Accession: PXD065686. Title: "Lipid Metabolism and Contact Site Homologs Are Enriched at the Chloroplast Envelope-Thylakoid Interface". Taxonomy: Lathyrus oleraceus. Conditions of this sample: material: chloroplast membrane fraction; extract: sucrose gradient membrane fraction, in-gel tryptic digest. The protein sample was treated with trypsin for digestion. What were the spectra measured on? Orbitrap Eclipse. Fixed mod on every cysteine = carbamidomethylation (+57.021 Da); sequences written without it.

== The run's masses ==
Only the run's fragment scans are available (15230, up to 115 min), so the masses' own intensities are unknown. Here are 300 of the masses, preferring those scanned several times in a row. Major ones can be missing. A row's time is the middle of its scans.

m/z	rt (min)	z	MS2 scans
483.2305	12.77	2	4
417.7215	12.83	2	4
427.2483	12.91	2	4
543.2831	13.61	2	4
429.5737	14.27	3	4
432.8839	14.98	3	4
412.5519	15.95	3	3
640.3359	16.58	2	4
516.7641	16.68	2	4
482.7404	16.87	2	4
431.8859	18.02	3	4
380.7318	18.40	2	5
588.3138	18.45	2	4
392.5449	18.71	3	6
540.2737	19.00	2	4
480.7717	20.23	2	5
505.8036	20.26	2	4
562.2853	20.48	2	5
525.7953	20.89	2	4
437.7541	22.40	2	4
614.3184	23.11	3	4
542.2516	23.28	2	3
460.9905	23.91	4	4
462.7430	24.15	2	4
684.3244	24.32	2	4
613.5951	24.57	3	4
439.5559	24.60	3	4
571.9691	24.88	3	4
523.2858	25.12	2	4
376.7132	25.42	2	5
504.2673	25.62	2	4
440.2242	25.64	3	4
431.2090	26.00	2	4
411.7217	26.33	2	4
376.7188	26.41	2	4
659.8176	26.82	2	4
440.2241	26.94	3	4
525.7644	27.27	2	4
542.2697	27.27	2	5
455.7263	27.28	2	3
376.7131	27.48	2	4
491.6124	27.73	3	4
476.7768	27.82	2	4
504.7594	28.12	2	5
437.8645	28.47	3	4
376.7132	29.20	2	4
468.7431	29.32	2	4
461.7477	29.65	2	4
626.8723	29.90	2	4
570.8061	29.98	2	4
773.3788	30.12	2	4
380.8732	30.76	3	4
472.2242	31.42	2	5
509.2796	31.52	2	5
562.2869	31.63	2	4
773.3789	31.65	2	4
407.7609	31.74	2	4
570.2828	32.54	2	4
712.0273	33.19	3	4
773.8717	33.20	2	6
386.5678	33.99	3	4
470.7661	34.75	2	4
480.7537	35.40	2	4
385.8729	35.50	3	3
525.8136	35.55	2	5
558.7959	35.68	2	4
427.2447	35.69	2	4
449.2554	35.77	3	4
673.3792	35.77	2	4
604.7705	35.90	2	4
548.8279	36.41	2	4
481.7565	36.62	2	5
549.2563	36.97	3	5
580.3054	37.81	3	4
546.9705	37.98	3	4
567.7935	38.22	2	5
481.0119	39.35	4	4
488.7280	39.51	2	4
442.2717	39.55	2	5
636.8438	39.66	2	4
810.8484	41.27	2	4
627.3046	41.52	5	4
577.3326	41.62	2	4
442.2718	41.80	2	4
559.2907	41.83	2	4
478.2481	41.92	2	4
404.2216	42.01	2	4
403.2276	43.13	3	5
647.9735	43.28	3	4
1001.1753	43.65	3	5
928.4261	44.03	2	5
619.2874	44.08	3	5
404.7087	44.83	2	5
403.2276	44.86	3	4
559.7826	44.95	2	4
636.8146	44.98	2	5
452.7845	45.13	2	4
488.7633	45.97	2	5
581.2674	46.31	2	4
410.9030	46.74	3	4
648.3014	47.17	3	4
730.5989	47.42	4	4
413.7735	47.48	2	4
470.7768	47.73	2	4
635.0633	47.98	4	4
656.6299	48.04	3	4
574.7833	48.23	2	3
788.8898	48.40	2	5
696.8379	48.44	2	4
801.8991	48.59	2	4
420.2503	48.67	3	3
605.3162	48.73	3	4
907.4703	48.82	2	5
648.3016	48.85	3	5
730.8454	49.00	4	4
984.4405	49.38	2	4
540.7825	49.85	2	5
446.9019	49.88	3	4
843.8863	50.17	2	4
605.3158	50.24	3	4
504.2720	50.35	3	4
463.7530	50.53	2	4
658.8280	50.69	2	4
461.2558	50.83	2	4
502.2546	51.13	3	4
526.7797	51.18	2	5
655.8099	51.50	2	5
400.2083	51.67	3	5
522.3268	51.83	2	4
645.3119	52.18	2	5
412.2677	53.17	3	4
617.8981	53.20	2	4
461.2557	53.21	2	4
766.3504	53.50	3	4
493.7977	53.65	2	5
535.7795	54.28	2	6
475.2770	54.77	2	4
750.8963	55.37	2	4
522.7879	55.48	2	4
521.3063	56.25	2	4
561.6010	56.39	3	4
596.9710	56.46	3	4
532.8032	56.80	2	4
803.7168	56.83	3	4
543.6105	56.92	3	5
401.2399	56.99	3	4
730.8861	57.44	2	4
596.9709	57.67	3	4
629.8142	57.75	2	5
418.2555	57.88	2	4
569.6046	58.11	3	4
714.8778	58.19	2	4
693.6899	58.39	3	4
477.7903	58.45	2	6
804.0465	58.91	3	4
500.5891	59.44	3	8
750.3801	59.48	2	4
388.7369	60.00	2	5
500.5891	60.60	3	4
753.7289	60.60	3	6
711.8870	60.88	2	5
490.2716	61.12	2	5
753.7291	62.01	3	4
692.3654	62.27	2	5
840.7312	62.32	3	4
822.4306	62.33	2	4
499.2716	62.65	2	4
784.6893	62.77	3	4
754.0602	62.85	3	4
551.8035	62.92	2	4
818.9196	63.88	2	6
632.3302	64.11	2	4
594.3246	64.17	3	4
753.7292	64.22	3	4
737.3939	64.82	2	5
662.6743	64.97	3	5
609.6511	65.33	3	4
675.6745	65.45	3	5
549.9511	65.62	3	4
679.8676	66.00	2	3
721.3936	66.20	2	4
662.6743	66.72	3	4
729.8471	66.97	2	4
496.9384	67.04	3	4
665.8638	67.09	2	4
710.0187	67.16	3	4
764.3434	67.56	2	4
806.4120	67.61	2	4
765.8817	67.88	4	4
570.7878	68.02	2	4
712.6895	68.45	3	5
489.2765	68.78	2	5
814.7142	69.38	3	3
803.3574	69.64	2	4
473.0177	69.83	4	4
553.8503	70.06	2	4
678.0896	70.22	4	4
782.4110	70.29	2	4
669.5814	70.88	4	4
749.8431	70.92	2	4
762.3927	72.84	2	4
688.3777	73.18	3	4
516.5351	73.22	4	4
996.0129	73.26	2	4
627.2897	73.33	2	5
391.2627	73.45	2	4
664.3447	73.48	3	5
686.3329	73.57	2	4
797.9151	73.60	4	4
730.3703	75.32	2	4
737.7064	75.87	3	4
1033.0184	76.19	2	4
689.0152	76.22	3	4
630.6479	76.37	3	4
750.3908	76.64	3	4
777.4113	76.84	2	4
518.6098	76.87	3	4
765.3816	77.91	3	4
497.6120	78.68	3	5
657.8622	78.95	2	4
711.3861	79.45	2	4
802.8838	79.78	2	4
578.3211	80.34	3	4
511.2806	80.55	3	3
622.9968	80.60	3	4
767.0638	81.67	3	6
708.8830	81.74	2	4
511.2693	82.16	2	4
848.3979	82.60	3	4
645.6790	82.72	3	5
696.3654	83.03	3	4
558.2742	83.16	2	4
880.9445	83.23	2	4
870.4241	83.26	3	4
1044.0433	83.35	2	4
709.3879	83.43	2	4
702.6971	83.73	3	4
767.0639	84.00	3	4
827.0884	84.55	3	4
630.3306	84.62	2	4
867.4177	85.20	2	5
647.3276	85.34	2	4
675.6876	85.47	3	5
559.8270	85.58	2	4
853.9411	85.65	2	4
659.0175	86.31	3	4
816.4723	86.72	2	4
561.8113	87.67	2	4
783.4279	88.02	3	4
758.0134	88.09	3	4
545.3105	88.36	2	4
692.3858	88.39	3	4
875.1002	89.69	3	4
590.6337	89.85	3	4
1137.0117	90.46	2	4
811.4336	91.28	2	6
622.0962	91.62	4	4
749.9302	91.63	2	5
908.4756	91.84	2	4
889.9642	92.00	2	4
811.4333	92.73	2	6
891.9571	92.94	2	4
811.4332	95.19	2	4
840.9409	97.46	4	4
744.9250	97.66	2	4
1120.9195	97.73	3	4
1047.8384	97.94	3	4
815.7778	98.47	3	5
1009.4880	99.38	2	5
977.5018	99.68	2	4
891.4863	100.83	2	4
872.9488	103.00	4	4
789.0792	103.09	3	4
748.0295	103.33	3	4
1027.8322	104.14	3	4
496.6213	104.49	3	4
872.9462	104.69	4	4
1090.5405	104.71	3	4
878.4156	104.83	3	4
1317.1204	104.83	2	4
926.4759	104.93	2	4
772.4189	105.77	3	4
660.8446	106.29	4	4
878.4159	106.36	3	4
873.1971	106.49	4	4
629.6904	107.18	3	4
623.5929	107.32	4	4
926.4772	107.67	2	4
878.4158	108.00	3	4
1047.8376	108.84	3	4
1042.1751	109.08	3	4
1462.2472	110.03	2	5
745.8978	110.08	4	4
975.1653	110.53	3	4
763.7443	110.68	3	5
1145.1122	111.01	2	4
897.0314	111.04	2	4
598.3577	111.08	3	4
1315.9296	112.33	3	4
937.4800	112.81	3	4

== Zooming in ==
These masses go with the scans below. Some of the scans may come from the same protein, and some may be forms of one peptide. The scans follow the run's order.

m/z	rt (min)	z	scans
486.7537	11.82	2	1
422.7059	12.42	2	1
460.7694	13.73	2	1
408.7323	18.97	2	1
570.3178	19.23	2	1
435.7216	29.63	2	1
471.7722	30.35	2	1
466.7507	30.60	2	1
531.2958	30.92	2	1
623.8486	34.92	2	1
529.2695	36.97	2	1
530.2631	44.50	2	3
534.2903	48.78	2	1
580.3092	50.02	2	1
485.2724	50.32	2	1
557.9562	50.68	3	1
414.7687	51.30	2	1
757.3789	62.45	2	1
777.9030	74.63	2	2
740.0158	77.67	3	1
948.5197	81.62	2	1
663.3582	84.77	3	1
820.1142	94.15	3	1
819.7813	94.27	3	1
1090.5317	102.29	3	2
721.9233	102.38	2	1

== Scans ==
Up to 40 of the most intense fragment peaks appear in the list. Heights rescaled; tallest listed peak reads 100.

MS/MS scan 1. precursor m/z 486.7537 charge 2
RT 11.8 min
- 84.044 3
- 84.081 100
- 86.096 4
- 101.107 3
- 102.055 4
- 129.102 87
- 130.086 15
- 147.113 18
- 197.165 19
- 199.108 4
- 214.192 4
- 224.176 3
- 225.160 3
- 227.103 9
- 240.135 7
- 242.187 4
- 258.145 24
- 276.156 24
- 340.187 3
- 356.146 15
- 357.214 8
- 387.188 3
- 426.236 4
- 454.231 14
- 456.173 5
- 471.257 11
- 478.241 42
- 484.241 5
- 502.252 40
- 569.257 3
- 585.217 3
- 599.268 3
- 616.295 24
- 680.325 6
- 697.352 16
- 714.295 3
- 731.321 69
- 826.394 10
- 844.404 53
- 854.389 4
Best match: KIDNPEEK
Reliability: high
Peak assignments:
84.044 → E-H2O immonium
84.081 → K-NH3 immonium
86.096 → L/I immonium
101.107 → a1
102.055 → E immonium
129.102 → y1-H2O
130.086 → y1-NH3
147.113 → y1
199.108 → int PE-CO
214.192 → a2
224.176 → b2-H2O
225.160 → b2-NH3
227.103 → int PE
242.187 → b2
258.145 → y2-H2O
276.156 → y2
340.187 → b3-NH3
356.146 → int PEE
357.214 → b3
387.188 → y3-H2O
454.231 → b4-NH3
456.173 → int DNPE
471.257 → b4
478.241 → precursor-NH3++
484.241 → y4-H2O
502.252 → y4
599.268 → y5-NH3
616.295 → y5
680.325 → b6-NH3
697.352 → b6
714.295 → y6-NH3
731.321 → y6
826.394 → b7
844.404 → y7

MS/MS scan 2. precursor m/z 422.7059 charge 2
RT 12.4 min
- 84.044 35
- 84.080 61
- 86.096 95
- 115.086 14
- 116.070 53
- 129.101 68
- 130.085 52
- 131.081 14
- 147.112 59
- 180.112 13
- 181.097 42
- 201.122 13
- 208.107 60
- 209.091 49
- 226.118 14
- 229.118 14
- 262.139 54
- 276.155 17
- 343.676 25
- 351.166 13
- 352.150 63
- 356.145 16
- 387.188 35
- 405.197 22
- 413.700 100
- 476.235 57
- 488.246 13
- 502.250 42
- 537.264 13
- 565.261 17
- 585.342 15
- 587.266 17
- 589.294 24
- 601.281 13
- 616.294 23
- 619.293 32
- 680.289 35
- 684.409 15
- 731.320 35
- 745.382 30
Relative to scan 1, the neutral mass is about 128.10 Da lighter. The peaks in common include that scan's y1, y2, y4, y5 and y6. Shifted by that mass: scan 1's b3 to 229.118 (b2 here).
Best match: IDNPEEK
Reliability: high
Peak assignments:
84.044 → E-H2O immonium
84.080 → K-NH3 immonium
86.096 → L/I immonium
129.101 → y1-H2O
130.085 → y1-NH3
147.112 → y1
201.122 → a2
229.118 → b2
276.155 → y2
356.145 → int PEE
387.188 → y3-H2O
405.197 → y3
413.700 → precursor-H2O++
502.250 → y4
616.294 → y5
680.289 → b6-H2O
731.320 → y6

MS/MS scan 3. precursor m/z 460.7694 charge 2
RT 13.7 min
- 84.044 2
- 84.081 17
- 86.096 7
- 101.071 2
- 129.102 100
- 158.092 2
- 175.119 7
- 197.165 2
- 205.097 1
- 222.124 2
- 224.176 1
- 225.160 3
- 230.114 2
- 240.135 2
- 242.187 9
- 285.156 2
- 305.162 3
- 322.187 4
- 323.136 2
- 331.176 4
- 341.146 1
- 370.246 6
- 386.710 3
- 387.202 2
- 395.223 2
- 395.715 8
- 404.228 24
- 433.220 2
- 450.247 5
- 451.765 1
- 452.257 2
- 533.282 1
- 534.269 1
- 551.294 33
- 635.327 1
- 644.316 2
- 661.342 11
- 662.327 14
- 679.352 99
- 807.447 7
Best match: LKQTQFR
Reliability: high
Peak assignments:
84.044 → Q-NH3 immonium
84.081 → K-NH3 immonium
86.096 → L/I immonium
101.071 → Q immonium
158.092 → y1-NH3
175.119 → y1
224.176 → b2-H2O
225.160 → b2-NH3
230.114 → int QT
242.187 → b2
305.162 → y2-NH3
322.187 → y2
331.176 → y5-H2O++
370.246 → b3
395.223 → y6-H2O++
395.715 → y6-NH3++
404.228 → y6++
433.220 → y3-NH3
450.247 → y3
451.765 → precursor-H2O++
452.257 → precursor-NH3++
533.282 → y4-H2O
534.269 → y4-NH3
551.294 → y4
661.342 → y5-H2O
662.327 → y5-NH3
679.352 → y5
807.447 → y6

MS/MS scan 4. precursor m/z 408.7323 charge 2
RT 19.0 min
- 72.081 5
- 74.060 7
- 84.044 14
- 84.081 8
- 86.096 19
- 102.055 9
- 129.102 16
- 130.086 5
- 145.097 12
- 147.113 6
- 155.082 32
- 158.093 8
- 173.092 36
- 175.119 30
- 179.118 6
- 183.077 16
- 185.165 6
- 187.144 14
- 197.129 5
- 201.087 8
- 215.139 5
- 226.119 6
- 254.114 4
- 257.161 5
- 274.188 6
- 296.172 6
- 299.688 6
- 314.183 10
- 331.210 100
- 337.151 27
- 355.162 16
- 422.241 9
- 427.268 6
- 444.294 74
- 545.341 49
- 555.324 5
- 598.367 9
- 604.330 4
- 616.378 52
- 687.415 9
Best match: EAATLGVR
Reliability: high
Peak assignments:
72.081 → V immonium
74.060 → T immonium
84.044 → E-H2O immonium
86.096 → L/I immonium
102.055 → a1
158.093 → y1-NH3
173.092 → a2
175.119 → y1
183.077 → b2-H2O
187.144 → int TL-CO
197.129 → int TL-H2O
201.087 → b2
215.139 → int TL
254.114 → b3-H2O
257.161 → y2-NH3
274.188 → y2
299.688 → y6-H2O++
314.183 → y3-NH3
331.210 → y3
355.162 → b4-H2O
427.268 → y4-NH3
444.294 → y4
545.341 → y5
598.367 → y6-H2O
616.378 → y6
687.415 → y7

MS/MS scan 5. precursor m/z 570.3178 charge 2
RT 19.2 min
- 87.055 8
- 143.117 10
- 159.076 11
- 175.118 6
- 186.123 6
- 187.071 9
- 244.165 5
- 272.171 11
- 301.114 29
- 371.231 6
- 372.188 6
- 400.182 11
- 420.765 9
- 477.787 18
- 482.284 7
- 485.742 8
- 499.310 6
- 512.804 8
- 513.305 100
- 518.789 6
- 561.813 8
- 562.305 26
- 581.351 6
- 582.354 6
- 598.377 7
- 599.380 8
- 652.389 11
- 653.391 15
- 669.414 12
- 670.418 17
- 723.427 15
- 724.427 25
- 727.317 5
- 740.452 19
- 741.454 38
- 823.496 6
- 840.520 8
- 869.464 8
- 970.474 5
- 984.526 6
Best match: DANVAAVARPR
Reliability: high
Peak assignments:
87.055 → N immonium
159.076 → a2
175.118 → y1
187.071 → b2
272.171 → y2
301.114 → b3
372.188 → a4
400.182 → b4
482.284 → y4-NH3
499.310 → y4
512.804 → y10++
581.351 → y5-NH3
598.377 → y5
652.389 → y6-NH3
669.414 → y6
723.427 → y7-NH3
740.452 → y7

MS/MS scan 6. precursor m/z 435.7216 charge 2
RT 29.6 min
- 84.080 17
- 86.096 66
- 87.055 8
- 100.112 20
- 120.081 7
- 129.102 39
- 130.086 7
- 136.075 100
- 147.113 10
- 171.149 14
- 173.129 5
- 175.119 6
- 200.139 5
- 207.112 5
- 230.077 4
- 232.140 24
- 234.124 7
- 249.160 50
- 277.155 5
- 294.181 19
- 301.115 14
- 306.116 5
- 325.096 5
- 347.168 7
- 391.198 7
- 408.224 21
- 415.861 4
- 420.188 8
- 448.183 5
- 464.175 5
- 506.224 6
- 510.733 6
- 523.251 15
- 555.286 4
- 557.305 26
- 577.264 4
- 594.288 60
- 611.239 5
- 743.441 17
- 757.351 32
Best match: LYADNFK
Reliability: high
Peak assignments:
84.080 → K-NH3 immonium
86.096 → L/I immonium
87.055 → N immonium
120.081 → F immonium
129.102 → y1-H2O
130.086 → y1-NH3
136.075 → Y immonium
147.113 → y1
230.077 → int DN
249.160 → a2
277.155 → b2
294.181 → y2
301.115 → int ADN
391.198 → y3-NH3
408.224 → y3
448.183 → int ADNF
464.175 → int YADN
506.224 → y4-NH3
523.251 → y4
577.264 → b5
594.288 → y5
757.351 → y6

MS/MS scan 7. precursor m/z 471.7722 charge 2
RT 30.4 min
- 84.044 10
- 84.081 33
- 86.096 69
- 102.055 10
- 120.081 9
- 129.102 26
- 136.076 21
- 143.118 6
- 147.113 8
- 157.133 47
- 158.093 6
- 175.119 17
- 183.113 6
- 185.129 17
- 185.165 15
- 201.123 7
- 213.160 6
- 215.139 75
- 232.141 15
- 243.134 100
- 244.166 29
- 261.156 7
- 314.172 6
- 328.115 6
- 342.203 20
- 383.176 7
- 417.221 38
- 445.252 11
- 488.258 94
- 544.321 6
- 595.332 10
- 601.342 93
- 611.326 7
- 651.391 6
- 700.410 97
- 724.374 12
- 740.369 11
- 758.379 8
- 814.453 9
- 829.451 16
Best match: LEVLAGNAR
Reliability: high
Peak assignments:
84.044 → E-H2O immonium
86.096 → L/I immonium
102.055 → E immonium
157.133 → int LA-CO
158.093 → y1-NH3
175.119 → y1
185.129 → int LA
185.165 → int VL-CO
213.160 → int VL
215.139 → a2
243.134 → b2
342.203 → b3
417.221 → y4
488.258 → y5
601.342 → y6
700.410 → y7
829.451 → y8

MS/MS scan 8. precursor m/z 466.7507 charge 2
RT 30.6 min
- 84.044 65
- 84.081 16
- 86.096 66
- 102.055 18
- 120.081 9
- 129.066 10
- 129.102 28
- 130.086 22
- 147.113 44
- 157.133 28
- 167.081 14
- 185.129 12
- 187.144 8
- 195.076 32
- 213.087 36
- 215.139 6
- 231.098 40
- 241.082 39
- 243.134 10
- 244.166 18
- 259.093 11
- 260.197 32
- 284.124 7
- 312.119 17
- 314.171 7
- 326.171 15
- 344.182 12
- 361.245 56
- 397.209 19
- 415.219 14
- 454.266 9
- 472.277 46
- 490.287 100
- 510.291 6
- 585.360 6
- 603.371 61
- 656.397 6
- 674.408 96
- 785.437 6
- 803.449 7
Best match: EEALETLK
Reliability: high
Peak assignments:
84.044 → E-H2O immonium
84.081 → K-NH3 immonium
86.096 → L/I immonium
102.055 → a1
129.102 → y1-H2O
130.086 → y1-NH3
147.113 → y1
157.133 → int AL-CO
185.129 → int AL
187.144 → int TL-CO
215.139 → int TL
231.098 → a2
241.082 → b2-H2O
243.134 → int LE
259.093 → b2
260.197 → y2
312.119 → b3-H2O
314.171 → int EAL
326.171 → int LET-H2O
344.182 → int LET
361.245 → y3
415.219 → int ALET
472.277 → y4-H2O
490.287 → y4
585.360 → y5-H2O
603.371 → y5
656.397 → y6-H2O
674.408 → y6
785.437 → y7-H2O
803.449 → y7

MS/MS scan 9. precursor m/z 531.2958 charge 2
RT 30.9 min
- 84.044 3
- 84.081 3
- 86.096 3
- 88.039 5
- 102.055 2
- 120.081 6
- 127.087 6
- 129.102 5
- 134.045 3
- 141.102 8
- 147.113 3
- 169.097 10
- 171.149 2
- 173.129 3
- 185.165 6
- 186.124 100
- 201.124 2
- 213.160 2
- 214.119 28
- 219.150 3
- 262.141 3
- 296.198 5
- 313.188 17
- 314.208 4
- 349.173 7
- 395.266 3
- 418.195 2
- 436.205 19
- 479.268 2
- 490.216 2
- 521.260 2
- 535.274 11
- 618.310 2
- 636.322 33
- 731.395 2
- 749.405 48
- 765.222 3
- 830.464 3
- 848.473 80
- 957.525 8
Best match: NVVITVSSDK
Reliability: high
Peak assignments:
84.081 → K-NH3 immonium
86.096 → L/I immonium
88.039 → D immonium
129.102 → y1-H2O
147.113 → y1
173.129 → int TV-CO
185.165 → int VI-CO
186.124 → a2
201.124 → int TV
213.160 → int VI
214.119 → b2
262.141 → y2
296.198 → int VIT-H2O
313.188 → b3
314.208 → int VIT
349.173 → y3
418.195 → y4-H2O
436.205 → y4
535.274 → y5
618.310 → y6-H2O
636.322 → y6
731.395 → y7-H2O
749.405 → y7
830.464 → y8-H2O
848.473 → y8

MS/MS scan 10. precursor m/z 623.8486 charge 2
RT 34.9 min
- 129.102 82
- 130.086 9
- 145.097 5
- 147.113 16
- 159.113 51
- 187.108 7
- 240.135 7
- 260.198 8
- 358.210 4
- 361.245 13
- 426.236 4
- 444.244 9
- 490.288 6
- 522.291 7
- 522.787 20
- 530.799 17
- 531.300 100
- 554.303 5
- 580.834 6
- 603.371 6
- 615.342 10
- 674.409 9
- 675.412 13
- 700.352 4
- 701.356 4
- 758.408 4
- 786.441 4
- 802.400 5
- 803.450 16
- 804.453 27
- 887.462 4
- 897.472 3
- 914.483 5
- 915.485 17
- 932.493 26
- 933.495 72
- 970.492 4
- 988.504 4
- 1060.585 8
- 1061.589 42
Compared with scan 8, the neutral mass is about 314.20 Da heavier. Shared peaks include that scan's y1, y2, y3, y4, y5, y6 and y7.
Best match: SVKEEALETLK
Reliability: high
Peak assignments:
129.102 → y1-H2O
130.086 → y1-NH3
147.113 → y1
159.113 → a2
187.108 → b2
260.198 → y2
361.245 → y3
426.236 → b4-H2O
444.244 → b4
490.288 → y4
530.799 → y9++
603.371 → y5
674.409 → y6
803.450 → y7
914.483 → y8-H2O
932.493 → y8
1060.585 → y9

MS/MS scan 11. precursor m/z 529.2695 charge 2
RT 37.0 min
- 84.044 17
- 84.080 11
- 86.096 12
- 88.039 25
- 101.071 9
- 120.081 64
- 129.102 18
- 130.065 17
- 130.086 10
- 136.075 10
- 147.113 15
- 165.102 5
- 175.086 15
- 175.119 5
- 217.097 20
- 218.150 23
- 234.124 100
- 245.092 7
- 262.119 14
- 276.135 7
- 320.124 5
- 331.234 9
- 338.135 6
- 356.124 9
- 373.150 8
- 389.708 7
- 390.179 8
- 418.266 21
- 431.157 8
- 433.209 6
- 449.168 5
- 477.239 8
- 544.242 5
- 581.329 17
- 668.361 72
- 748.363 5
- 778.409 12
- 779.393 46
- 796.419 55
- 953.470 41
Best match: NFQSYSLAK
Reliability: high
Peak assignments:
84.044 → Q-NH3 immonium
84.080 → K-NH3 immonium
86.096 → L/I immonium
101.071 → Q immonium
120.081 → F immonium
129.102 → y1-H2O
130.086 → y1-NH3
136.075 → Y immonium
147.113 → y1
218.150 → y2
234.124 → a2
245.092 → b2-NH3
262.119 → b2
276.135 → int FQ
320.124 → int SYS-H2O
331.234 → y3
338.135 → int SYS
373.150 → b3-NH3
389.708 → y7-H2O++
390.179 → b3
418.266 → y4
581.329 → y5
668.361 → y6
778.409 → y7-H2O
779.393 → y7-NH3
796.419 → y7

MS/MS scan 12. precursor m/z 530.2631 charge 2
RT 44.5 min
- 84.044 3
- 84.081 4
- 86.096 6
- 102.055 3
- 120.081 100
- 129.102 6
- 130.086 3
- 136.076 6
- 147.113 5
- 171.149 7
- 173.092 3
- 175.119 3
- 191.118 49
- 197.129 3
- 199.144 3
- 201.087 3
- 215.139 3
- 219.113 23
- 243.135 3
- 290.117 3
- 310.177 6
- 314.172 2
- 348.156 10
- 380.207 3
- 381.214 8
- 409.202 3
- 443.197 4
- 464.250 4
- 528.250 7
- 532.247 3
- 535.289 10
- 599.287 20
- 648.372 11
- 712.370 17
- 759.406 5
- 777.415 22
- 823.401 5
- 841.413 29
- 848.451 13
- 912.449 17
Best match: FAELAM[+15.9949]AYK
Reliability: high
Peak assignments:
84.044 → E-H2O immonium
84.081 → K-NH3 immonium
86.096 → L/I immonium
102.055 → E immonium
120.081 → F immonium
129.102 → y1-H2O
130.086 → y1-NH3
136.076 → Y immonium
147.113 → y1
173.092 → int AE-CO
191.118 → a2
201.087 → int AE
215.139 → int EL-CO
219.113 → b2
243.135 → int EL
290.117 → int AM[+15.9949]A
310.177 → y2
314.172 → int AEL
348.156 → b3
381.214 → y3
464.250 → y4-CH4SO
528.250 → y4
535.289 → y5-CH4SO
599.287 → y5
648.372 → y6-CH4SO
712.370 → y6
777.415 → y7-CH4SO
823.401 → y7-H2O
841.413 → y7
848.451 → y8-CH4SO
912.449 → y8

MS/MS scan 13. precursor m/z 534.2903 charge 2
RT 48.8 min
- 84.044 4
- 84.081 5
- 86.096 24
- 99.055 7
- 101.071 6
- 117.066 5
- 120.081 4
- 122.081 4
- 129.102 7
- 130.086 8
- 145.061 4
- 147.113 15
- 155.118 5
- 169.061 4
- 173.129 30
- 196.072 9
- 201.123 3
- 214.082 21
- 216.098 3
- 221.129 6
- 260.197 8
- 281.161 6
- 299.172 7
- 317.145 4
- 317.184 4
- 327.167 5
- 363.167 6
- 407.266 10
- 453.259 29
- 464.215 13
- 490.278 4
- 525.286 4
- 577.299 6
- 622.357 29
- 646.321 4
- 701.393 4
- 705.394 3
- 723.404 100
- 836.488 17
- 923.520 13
Best match: GSSITSQFIK
Reliability: high
Peak assignments:
84.044 → Q-NH3 immonium
84.081 → K-NH3 immonium
86.096 → L/I immonium
101.071 → Q immonium
117.066 → a2
120.081 → F immonium
129.102 → y1-H2O
130.086 → y1-NH3
145.061 → b2
147.113 → y1
173.129 → int SI-CO
201.123 → int SI
214.082 → b3-H2O
216.098 → int SQ
260.197 → y2
317.145 → int TSQ
327.167 → b4-H2O
363.167 → int SQF
407.266 → y3
453.259 → y8-H2O++
464.215 → int TSQF
525.286 → precursor-H2O++
622.357 → y5
705.394 → y6-H2O
723.404 → y6
836.488 → y7
923.520 → y8

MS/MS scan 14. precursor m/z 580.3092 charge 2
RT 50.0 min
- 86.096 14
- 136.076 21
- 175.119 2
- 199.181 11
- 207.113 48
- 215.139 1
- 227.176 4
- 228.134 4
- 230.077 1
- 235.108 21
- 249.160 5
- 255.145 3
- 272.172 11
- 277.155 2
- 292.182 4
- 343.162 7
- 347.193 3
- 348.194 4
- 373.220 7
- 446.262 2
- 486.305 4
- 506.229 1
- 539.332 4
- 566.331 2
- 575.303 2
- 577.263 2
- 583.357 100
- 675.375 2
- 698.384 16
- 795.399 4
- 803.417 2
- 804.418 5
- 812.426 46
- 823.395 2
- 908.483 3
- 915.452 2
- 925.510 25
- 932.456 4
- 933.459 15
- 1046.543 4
Best match: AYINDPITPR
Reliability: high
Peak assignments:
86.096 → L/I immonium
136.076 → Y immonium
175.119 → y1
207.113 → a2
215.139 → int IT
228.134 → int IN
230.077 → int ND
235.108 → b2
249.160 → int YI-CO
255.145 → y2-NH3
272.172 → y2
277.155 → int YI
292.182 → y5++
343.162 → int IND
348.194 → b3
373.220 → y3
486.305 → y4
506.229 → int YIND
566.331 → y5-NH3
577.263 → b5
583.357 → y5
698.384 → y6
795.399 → y7-NH3
812.426 → y7
908.483 → y8-NH3
925.510 → y8
Looks chimeric with: ILEEVEVAEK/2 at m/z 579.82, with b2 227.176, y3 347.193, y4 446.262, y5 575.303, y7 803.417, y8 932.456

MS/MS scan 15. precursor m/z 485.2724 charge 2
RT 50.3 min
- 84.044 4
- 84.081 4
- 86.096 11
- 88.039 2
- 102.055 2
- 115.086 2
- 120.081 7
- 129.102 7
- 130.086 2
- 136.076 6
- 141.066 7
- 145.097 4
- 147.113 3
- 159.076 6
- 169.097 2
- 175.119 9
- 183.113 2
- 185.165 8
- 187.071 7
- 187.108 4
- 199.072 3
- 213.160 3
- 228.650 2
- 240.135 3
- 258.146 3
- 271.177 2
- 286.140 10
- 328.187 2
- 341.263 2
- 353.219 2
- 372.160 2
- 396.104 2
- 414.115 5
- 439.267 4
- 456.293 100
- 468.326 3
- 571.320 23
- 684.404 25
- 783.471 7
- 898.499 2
Best match: ADVLDPALR
Reliability: high
Peak assignments:
86.096 → L/I immonium
88.039 → D immonium
159.076 → a2
169.097 → int PA
175.119 → y1
185.165 → int VL-CO
187.071 → b2
213.160 → int VL
228.650 → y4++
258.146 → a3
271.177 → y2-NH3
286.140 → b3
328.187 → int DVL
439.267 → y4-NH3
456.293 → y4
571.320 → y5
684.404 → y6
783.471 → y7
898.499 → y8

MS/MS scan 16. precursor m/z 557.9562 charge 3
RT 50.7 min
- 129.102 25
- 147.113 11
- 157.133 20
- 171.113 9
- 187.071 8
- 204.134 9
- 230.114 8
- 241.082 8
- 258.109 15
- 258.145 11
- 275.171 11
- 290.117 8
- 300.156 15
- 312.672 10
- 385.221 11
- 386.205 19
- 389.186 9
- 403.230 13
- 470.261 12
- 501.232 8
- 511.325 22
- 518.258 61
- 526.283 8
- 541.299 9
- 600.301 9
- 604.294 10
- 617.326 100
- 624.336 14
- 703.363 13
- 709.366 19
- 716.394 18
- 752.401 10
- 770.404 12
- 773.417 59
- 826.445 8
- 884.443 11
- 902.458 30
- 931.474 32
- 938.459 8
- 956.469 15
Best match: LGLGEATQEGVVDQQK
Reliability: high
Peak assignments:
129.102 → y1-H2O
147.113 → y1
171.113 → b2
187.071 → int GE
230.114 → int TQ
258.109 → int QE
258.145 → y2-NH3
275.171 → y2
300.156 → int LGE
385.221 → y3-H2O
386.205 → y3-NH3
403.230 → y3
470.261 → b5
501.232 → y4-NH3
518.258 → y4
541.299 → b6
600.301 → y5-NH3
617.326 → y5
624.336 → b7-H2O
716.394 → y6
752.401 → b8-H2O
770.404 → b8
773.417 → y7
884.443 → y8-H2O
902.458 → y8
938.459 → b10-H2O
956.469 → b10

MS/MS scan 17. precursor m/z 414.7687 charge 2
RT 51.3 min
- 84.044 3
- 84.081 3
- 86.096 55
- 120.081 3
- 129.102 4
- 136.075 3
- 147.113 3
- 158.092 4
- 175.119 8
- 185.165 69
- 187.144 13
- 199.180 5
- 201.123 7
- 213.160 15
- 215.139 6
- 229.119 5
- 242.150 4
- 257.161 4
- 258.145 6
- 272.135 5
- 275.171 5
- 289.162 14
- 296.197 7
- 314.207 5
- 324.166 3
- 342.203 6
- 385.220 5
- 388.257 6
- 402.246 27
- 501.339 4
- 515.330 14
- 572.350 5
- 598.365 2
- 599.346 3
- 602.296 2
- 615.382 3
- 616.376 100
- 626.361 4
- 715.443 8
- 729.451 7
Best match: LVTLLGGR
Reliability: high
Peak assignments:
86.096 → L/I immonium
158.092 → y1-NH3
175.119 → y1
185.165 → a2
187.144 → int TL-CO
201.123 → int VT
213.160 → b2
215.139 → int TL
272.135 → y3-NH3
289.162 → y3
296.197 → b3-H2O
314.207 → b3
385.220 → y4-NH3
402.246 → y4
515.330 → y5
598.365 → y6-H2O
599.346 → y6-NH3
616.376 → y6
715.443 → y7

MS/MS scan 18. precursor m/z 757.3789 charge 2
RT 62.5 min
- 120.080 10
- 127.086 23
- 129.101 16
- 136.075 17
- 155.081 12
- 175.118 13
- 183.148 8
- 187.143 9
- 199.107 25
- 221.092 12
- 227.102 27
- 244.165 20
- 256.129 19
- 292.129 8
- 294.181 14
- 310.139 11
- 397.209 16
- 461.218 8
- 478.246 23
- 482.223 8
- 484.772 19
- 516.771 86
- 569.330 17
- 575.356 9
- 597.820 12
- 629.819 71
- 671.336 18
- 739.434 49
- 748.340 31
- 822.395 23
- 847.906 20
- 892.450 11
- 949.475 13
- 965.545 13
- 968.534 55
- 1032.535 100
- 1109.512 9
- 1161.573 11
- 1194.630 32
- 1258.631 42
Best match: GPTPEPLCQVM[+15.9949]LR
Reliability: high
Peak assignments:
127.086 → a2
155.081 → b2
175.118 → y1
199.107 → int PT
227.102 → int PE
256.129 → b3
482.223 → b5
484.772 → y8-CH4SO++
516.771 → y8++
597.820 → y10-CH4SO++
629.819 → y10++
671.336 → y11-H2O++
822.395 → y6
968.534 → y8-CH4SO
1032.535 → y8
1161.573 → y9
1194.630 → y10-CH4SO
1258.631 → y10

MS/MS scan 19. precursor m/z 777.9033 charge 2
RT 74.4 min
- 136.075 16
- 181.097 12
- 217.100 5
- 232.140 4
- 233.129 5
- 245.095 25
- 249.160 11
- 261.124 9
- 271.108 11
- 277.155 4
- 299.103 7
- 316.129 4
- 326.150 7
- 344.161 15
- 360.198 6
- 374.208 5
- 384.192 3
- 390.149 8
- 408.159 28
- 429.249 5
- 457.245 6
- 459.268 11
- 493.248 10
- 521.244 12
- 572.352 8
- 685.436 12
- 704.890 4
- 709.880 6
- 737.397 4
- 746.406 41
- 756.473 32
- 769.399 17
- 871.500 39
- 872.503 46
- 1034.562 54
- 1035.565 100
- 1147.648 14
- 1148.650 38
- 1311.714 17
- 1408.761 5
Best match: none found

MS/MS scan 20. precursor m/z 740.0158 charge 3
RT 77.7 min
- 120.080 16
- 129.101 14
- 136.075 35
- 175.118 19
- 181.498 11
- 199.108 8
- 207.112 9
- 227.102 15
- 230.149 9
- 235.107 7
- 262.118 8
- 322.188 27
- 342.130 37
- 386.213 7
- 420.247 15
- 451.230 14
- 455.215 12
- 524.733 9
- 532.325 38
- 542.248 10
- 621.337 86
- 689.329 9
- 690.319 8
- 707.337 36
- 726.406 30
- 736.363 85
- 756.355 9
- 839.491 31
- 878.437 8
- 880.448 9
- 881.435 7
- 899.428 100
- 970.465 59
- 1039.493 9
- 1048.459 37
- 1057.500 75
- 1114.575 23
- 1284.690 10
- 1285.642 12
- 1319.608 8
Best match: TKNFSEPEDLSAYDGLEFR
Reliability: high
Peak assignments:
120.080 → F immonium
136.075 → Y immonium
175.118 → y1
199.108 → int EP-CO
207.112 → int FS-CO
227.102 → int EP
230.149 → b2
235.107 → int FS
262.118 → int NF
322.188 → y2
342.130 → int PED
451.230 → y3
455.215 → int PEDL
524.733 → b9++
542.248 → int PEDLS
621.337 → y5
689.329 → b6-H2O
707.337 → b6
736.363 → y6
756.355 → y13++
899.428 → y7
970.465 → y8
1039.493 → y9-H2O
1048.459 → b9
1057.500 → y9
1319.608 → b12

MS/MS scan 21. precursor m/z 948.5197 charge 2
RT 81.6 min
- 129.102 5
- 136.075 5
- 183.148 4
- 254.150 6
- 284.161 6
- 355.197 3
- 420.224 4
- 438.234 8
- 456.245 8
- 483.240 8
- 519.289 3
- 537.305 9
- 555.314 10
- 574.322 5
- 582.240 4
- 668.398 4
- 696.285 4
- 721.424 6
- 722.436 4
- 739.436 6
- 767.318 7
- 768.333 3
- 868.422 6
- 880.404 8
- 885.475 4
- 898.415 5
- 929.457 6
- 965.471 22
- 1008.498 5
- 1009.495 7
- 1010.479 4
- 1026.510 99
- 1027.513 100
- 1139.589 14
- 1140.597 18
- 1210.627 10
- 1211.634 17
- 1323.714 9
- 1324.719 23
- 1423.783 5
Best match: ATVTTVIALPPEEENALK
Reliability: fairly high
Peak assignments:
129.102 → y1-H2O
254.150 → b3-H2O
355.197 → b4-H2O
456.245 → b5-H2O
555.314 → b6-H2O
574.322 → y5
582.240 → int PPEEE
668.398 → b7-H2O
696.285 → int PPEEEN
739.436 → b8-H2O
929.457 → y8
1008.498 → y9-H2O
1026.510 → y9
1027.513 → y9 13C
1139.589 → y10
1140.597 → y10 13C
1210.627 → y11
1323.714 → y12

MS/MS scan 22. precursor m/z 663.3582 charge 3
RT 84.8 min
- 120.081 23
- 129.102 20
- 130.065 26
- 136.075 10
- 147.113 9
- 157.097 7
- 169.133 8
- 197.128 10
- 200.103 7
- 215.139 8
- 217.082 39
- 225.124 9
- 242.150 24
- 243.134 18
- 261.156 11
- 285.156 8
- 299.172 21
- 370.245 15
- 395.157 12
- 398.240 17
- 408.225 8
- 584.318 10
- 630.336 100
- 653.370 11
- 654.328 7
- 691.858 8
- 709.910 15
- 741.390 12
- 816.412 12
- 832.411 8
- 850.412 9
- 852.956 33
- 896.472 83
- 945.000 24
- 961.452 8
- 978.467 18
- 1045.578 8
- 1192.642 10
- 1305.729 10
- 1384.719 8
Best match: VPSGNDILFVRPDAVFNK
Reliability: high
Peak assignments:
120.081 → F immonium
129.102 → y1-H2O
147.113 → y1
169.133 → a2
197.128 → b2
261.156 → y2
408.225 → y3
630.336 → y17+++
653.370 → y11++
709.910 → y12++
741.390 → b14++
852.956 → y15++
896.472 → y16++
945.000 → y17++
1045.578 → y9
1192.642 → y10
1305.729 → y11

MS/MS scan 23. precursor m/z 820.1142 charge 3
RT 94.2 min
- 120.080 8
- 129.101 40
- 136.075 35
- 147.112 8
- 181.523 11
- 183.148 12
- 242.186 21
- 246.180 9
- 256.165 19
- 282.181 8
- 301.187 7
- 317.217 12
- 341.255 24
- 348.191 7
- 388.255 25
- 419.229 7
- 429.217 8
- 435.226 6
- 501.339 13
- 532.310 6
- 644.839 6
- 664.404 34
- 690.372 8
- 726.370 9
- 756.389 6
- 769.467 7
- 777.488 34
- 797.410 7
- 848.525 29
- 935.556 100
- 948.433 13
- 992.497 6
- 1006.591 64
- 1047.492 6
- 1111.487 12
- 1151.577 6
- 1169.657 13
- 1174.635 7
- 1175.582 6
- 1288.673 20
Best match: IKVPIAM[+15.9949]FGGSGNYASALYIAAVK picked at isotope +1
Reliability: high
Peak assignments:
120.080 → F immonium
129.101 → y1-H2O
136.075 → Y immonium
147.112 → y1
242.186 → b2
246.180 → y2
256.165 → int IAA
282.181 → int PIA
317.217 → y3
341.255 → b3
348.191 → int ALY
388.255 → y4
419.229 → int YIAA
429.217 → int PIAM[+15.9949]
435.226 → int SALY
501.339 → y5
644.839 → b13++
664.404 → y6
726.370 → b14++
769.467 → b7
777.488 → y7
848.525 → y8
935.556 → y9
1006.591 → y10
1169.657 → y11
1174.635 → b12
1288.673 → b13

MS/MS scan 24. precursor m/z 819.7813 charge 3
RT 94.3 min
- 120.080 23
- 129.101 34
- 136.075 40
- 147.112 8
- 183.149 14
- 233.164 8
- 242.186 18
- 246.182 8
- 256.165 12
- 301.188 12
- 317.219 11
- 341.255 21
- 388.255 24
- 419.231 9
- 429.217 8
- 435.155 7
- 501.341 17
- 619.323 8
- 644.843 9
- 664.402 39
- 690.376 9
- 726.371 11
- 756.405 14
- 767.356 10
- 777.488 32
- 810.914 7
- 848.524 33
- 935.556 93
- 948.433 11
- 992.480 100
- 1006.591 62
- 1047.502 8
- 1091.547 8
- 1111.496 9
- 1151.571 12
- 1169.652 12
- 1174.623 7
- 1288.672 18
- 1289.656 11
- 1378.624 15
Best match: IKVPIAM[+15.9949]FGGSGNYASALYIAAVK
Reliability: high
Peak assignments:
120.080 → F immonium
129.101 → y1-H2O
136.075 → Y immonium
147.112 → y1
242.186 → b2
246.182 → y2
256.165 → int IAA
317.219 → y3
341.255 → b3
388.255 → y4
419.231 → int YIAA
429.217 → int PIAM[+15.9949]
501.341 → y5
644.843 → b13++
664.402 → y6
726.371 → b14++
777.488 → y7
848.524 → y8
935.556 → y9
1006.591 → y10
1169.652 → y11
1174.623 → b12
1288.672 → b13

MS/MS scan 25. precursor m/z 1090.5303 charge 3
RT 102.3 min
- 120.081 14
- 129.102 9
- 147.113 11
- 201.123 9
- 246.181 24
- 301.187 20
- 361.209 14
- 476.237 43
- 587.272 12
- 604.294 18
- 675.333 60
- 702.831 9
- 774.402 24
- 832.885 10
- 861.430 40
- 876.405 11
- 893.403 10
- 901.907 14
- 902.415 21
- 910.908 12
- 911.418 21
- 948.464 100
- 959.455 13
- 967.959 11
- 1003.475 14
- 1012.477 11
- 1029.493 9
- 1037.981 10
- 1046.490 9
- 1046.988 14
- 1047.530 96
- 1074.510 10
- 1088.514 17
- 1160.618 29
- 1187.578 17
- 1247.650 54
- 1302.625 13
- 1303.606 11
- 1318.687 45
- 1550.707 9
Best match: no peptide assigned

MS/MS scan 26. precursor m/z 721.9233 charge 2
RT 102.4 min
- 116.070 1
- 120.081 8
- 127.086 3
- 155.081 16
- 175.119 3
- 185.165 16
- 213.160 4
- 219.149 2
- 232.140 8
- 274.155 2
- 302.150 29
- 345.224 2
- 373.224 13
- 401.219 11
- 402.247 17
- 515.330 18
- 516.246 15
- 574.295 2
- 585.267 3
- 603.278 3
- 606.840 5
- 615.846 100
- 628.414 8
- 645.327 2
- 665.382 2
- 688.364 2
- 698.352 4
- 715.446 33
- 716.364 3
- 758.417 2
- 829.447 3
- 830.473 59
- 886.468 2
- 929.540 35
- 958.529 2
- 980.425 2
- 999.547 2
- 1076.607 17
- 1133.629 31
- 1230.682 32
Best match: LVPGFVDSIIGIGR
Reliability: high
Peak assignments:
120.081 → F immonium
127.086 → int PG-CO
155.081 → int PG
175.119 → y1
185.165 → a2
213.160 → b2
232.140 → y2
302.150 → int PGF
345.224 → y3
401.219 → int VPGF
402.247 → y4
515.330 → y5
516.246 → int PGFVD
603.278 → int PGFVDS
606.840 → y12-H2O++
615.846 → y12++
628.414 → y6
665.382 → y13++
715.446 → y7
830.473 → y8
929.540 → y9
1076.607 → y10
1133.629 → y11
1230.682 → y12
Looks chimeric with: HLSDPFGNNLLTVIAGNVER/3 at m/z 722.72, with y5 574.295, y6 645.327, y7 758.417, y9 958.529

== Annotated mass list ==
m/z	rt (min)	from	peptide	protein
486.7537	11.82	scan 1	KIDNPEEK	lactoylglutathione lyase (A0A9D4WKA8)
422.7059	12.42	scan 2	IDNPEEK	lactoylglutathione lyase (A0A9D4WKA8)
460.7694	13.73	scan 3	LKQTQFR	Transmembrane protein (A0A9D4WZ66)
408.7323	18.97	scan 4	EAATLGVR	glucose-6-phosphate 1-epimerase (A0A9D4YKK9)
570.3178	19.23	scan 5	DANVAAVARPR	Rho termination factor-like N-terminal domain-containing protein (A0A9D5A4I8)
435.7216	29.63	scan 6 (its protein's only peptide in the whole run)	LYADNFK	NADH dehydrogenase [ubiquinone] iron-sulfur protein 4, mitochondrial (A0A9D4XCQ2) (rests on one peptide)
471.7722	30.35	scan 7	LEVLAGNAR	Variant 2 (A0A9D4Y6L2)
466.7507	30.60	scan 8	EEALETLK	Transmembrane protein (A0A9D4WZ66)
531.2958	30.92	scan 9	NVVITVSSDK	ATP synthase subunit gamma, mitochondrial (A0A9D4X9X4)
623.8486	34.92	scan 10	SVKEEALETLK	Transmembrane protein (A0A9D4WZ66)
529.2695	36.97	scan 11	NFQSYSLAK	FAX1
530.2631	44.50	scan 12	FAELAM[+15.9949]AYK	ATP synthase subunit O, mitochondrial (A0A9D5AKD5)
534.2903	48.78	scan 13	GSSITSQFIK	ATP synthase subunit O, mitochondrial (A0A9D5AKD5)
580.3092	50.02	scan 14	AYINDPITPR	UOS1 (Q8S4X1)
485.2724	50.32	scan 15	ADVLDPALR	ATP-dependent zinc metalloprotease FTSH 7 (A0A9D5BFK3)
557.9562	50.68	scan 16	LGLGEATQEGVVDQQK	FAX1
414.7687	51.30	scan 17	LVTLLGGR	ATP-dependent zinc metalloprotease FTSH 7 (A0A9D5BFK3)
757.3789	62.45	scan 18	GPTPEPLCQVM[+15.9949]LR	a variant or close relative of lactoylglutathione lyase (A0A9D4WKA8)
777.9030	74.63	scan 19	not assigned	-
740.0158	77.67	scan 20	TKNFSEPEDLSAYDGLEFR	UOS1 (Q8S4X1)
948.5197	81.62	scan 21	ATVTTVIALPPEEENALK	ATP synthase subunit O, mitochondrial (A0A9D5AKD5)
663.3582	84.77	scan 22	VPSGNDILFVRPDAVFNK	glucose-6-phosphate 1-epimerase (A0A9D4YKK9)
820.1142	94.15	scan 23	IKVPIAM[+15.9949]FGGSGNYASALYIAAVK picked at isotope +1	ATP synthase subunit O, mitochondrial (A0A9D5AKD5)
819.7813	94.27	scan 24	IKVPIAM[+15.9949]FGGSGNYASALYIAAVK	ATP synthase subunit O, mitochondrial (A0A9D5AKD5)
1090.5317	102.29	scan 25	not assigned	-
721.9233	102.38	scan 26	LVPGFVDSIIGIGR	peptidylprolyl isomerase (A0A9D5B8B1)

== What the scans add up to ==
- Scans 1, 2 and 18: 3 peptides of lactoylglutathione lyase (KIW84_050742, A0A9D4WKA8) or of its close relatives.
- Scans 3, 8 and 10: 3 peptides of Transmembrane protein (KIW84_056748, A0A9D4WZ66). These scans cover residues 124-130 and 136-146 of its 288 residues.
- Scans 4 and 22: 2 peptides of glucose-6-phosphate 1-epimerase (KIW84_024598, A0A9D4YKK9). These scans cover residues 34-41 and 76-93 of its 311 residues.
- Scans 11 and 16: 2 peptides of Plastid inner envelope membrane protein (FAX1, A0A0B4R6Z8). These scans cover residues 88-103 and 183-191 of its 232 residues.
- Scans 12, 13, 21, 23 and 24: 4 peptides of ATP synthase subunit O, mitochondrial (KIW84_055786, A0A9D5AKD5). These scans cover residues 54-77, 97-106, 155-163 and 168-185 of its 244 residues.
- Scans 14 and 20: 2 peptides of UOS1 (Q8S4X1). These scans cover residues 341-359 and 457-466 of its 620 residues.
- Scans 15 and 17: 2 peptides of ATP-dependent zinc metalloprotease FTSH 7 (KIW84_011674, A0A9D5BFK3). These scans cover residues 473-481 and 647-654 of its 801 residues.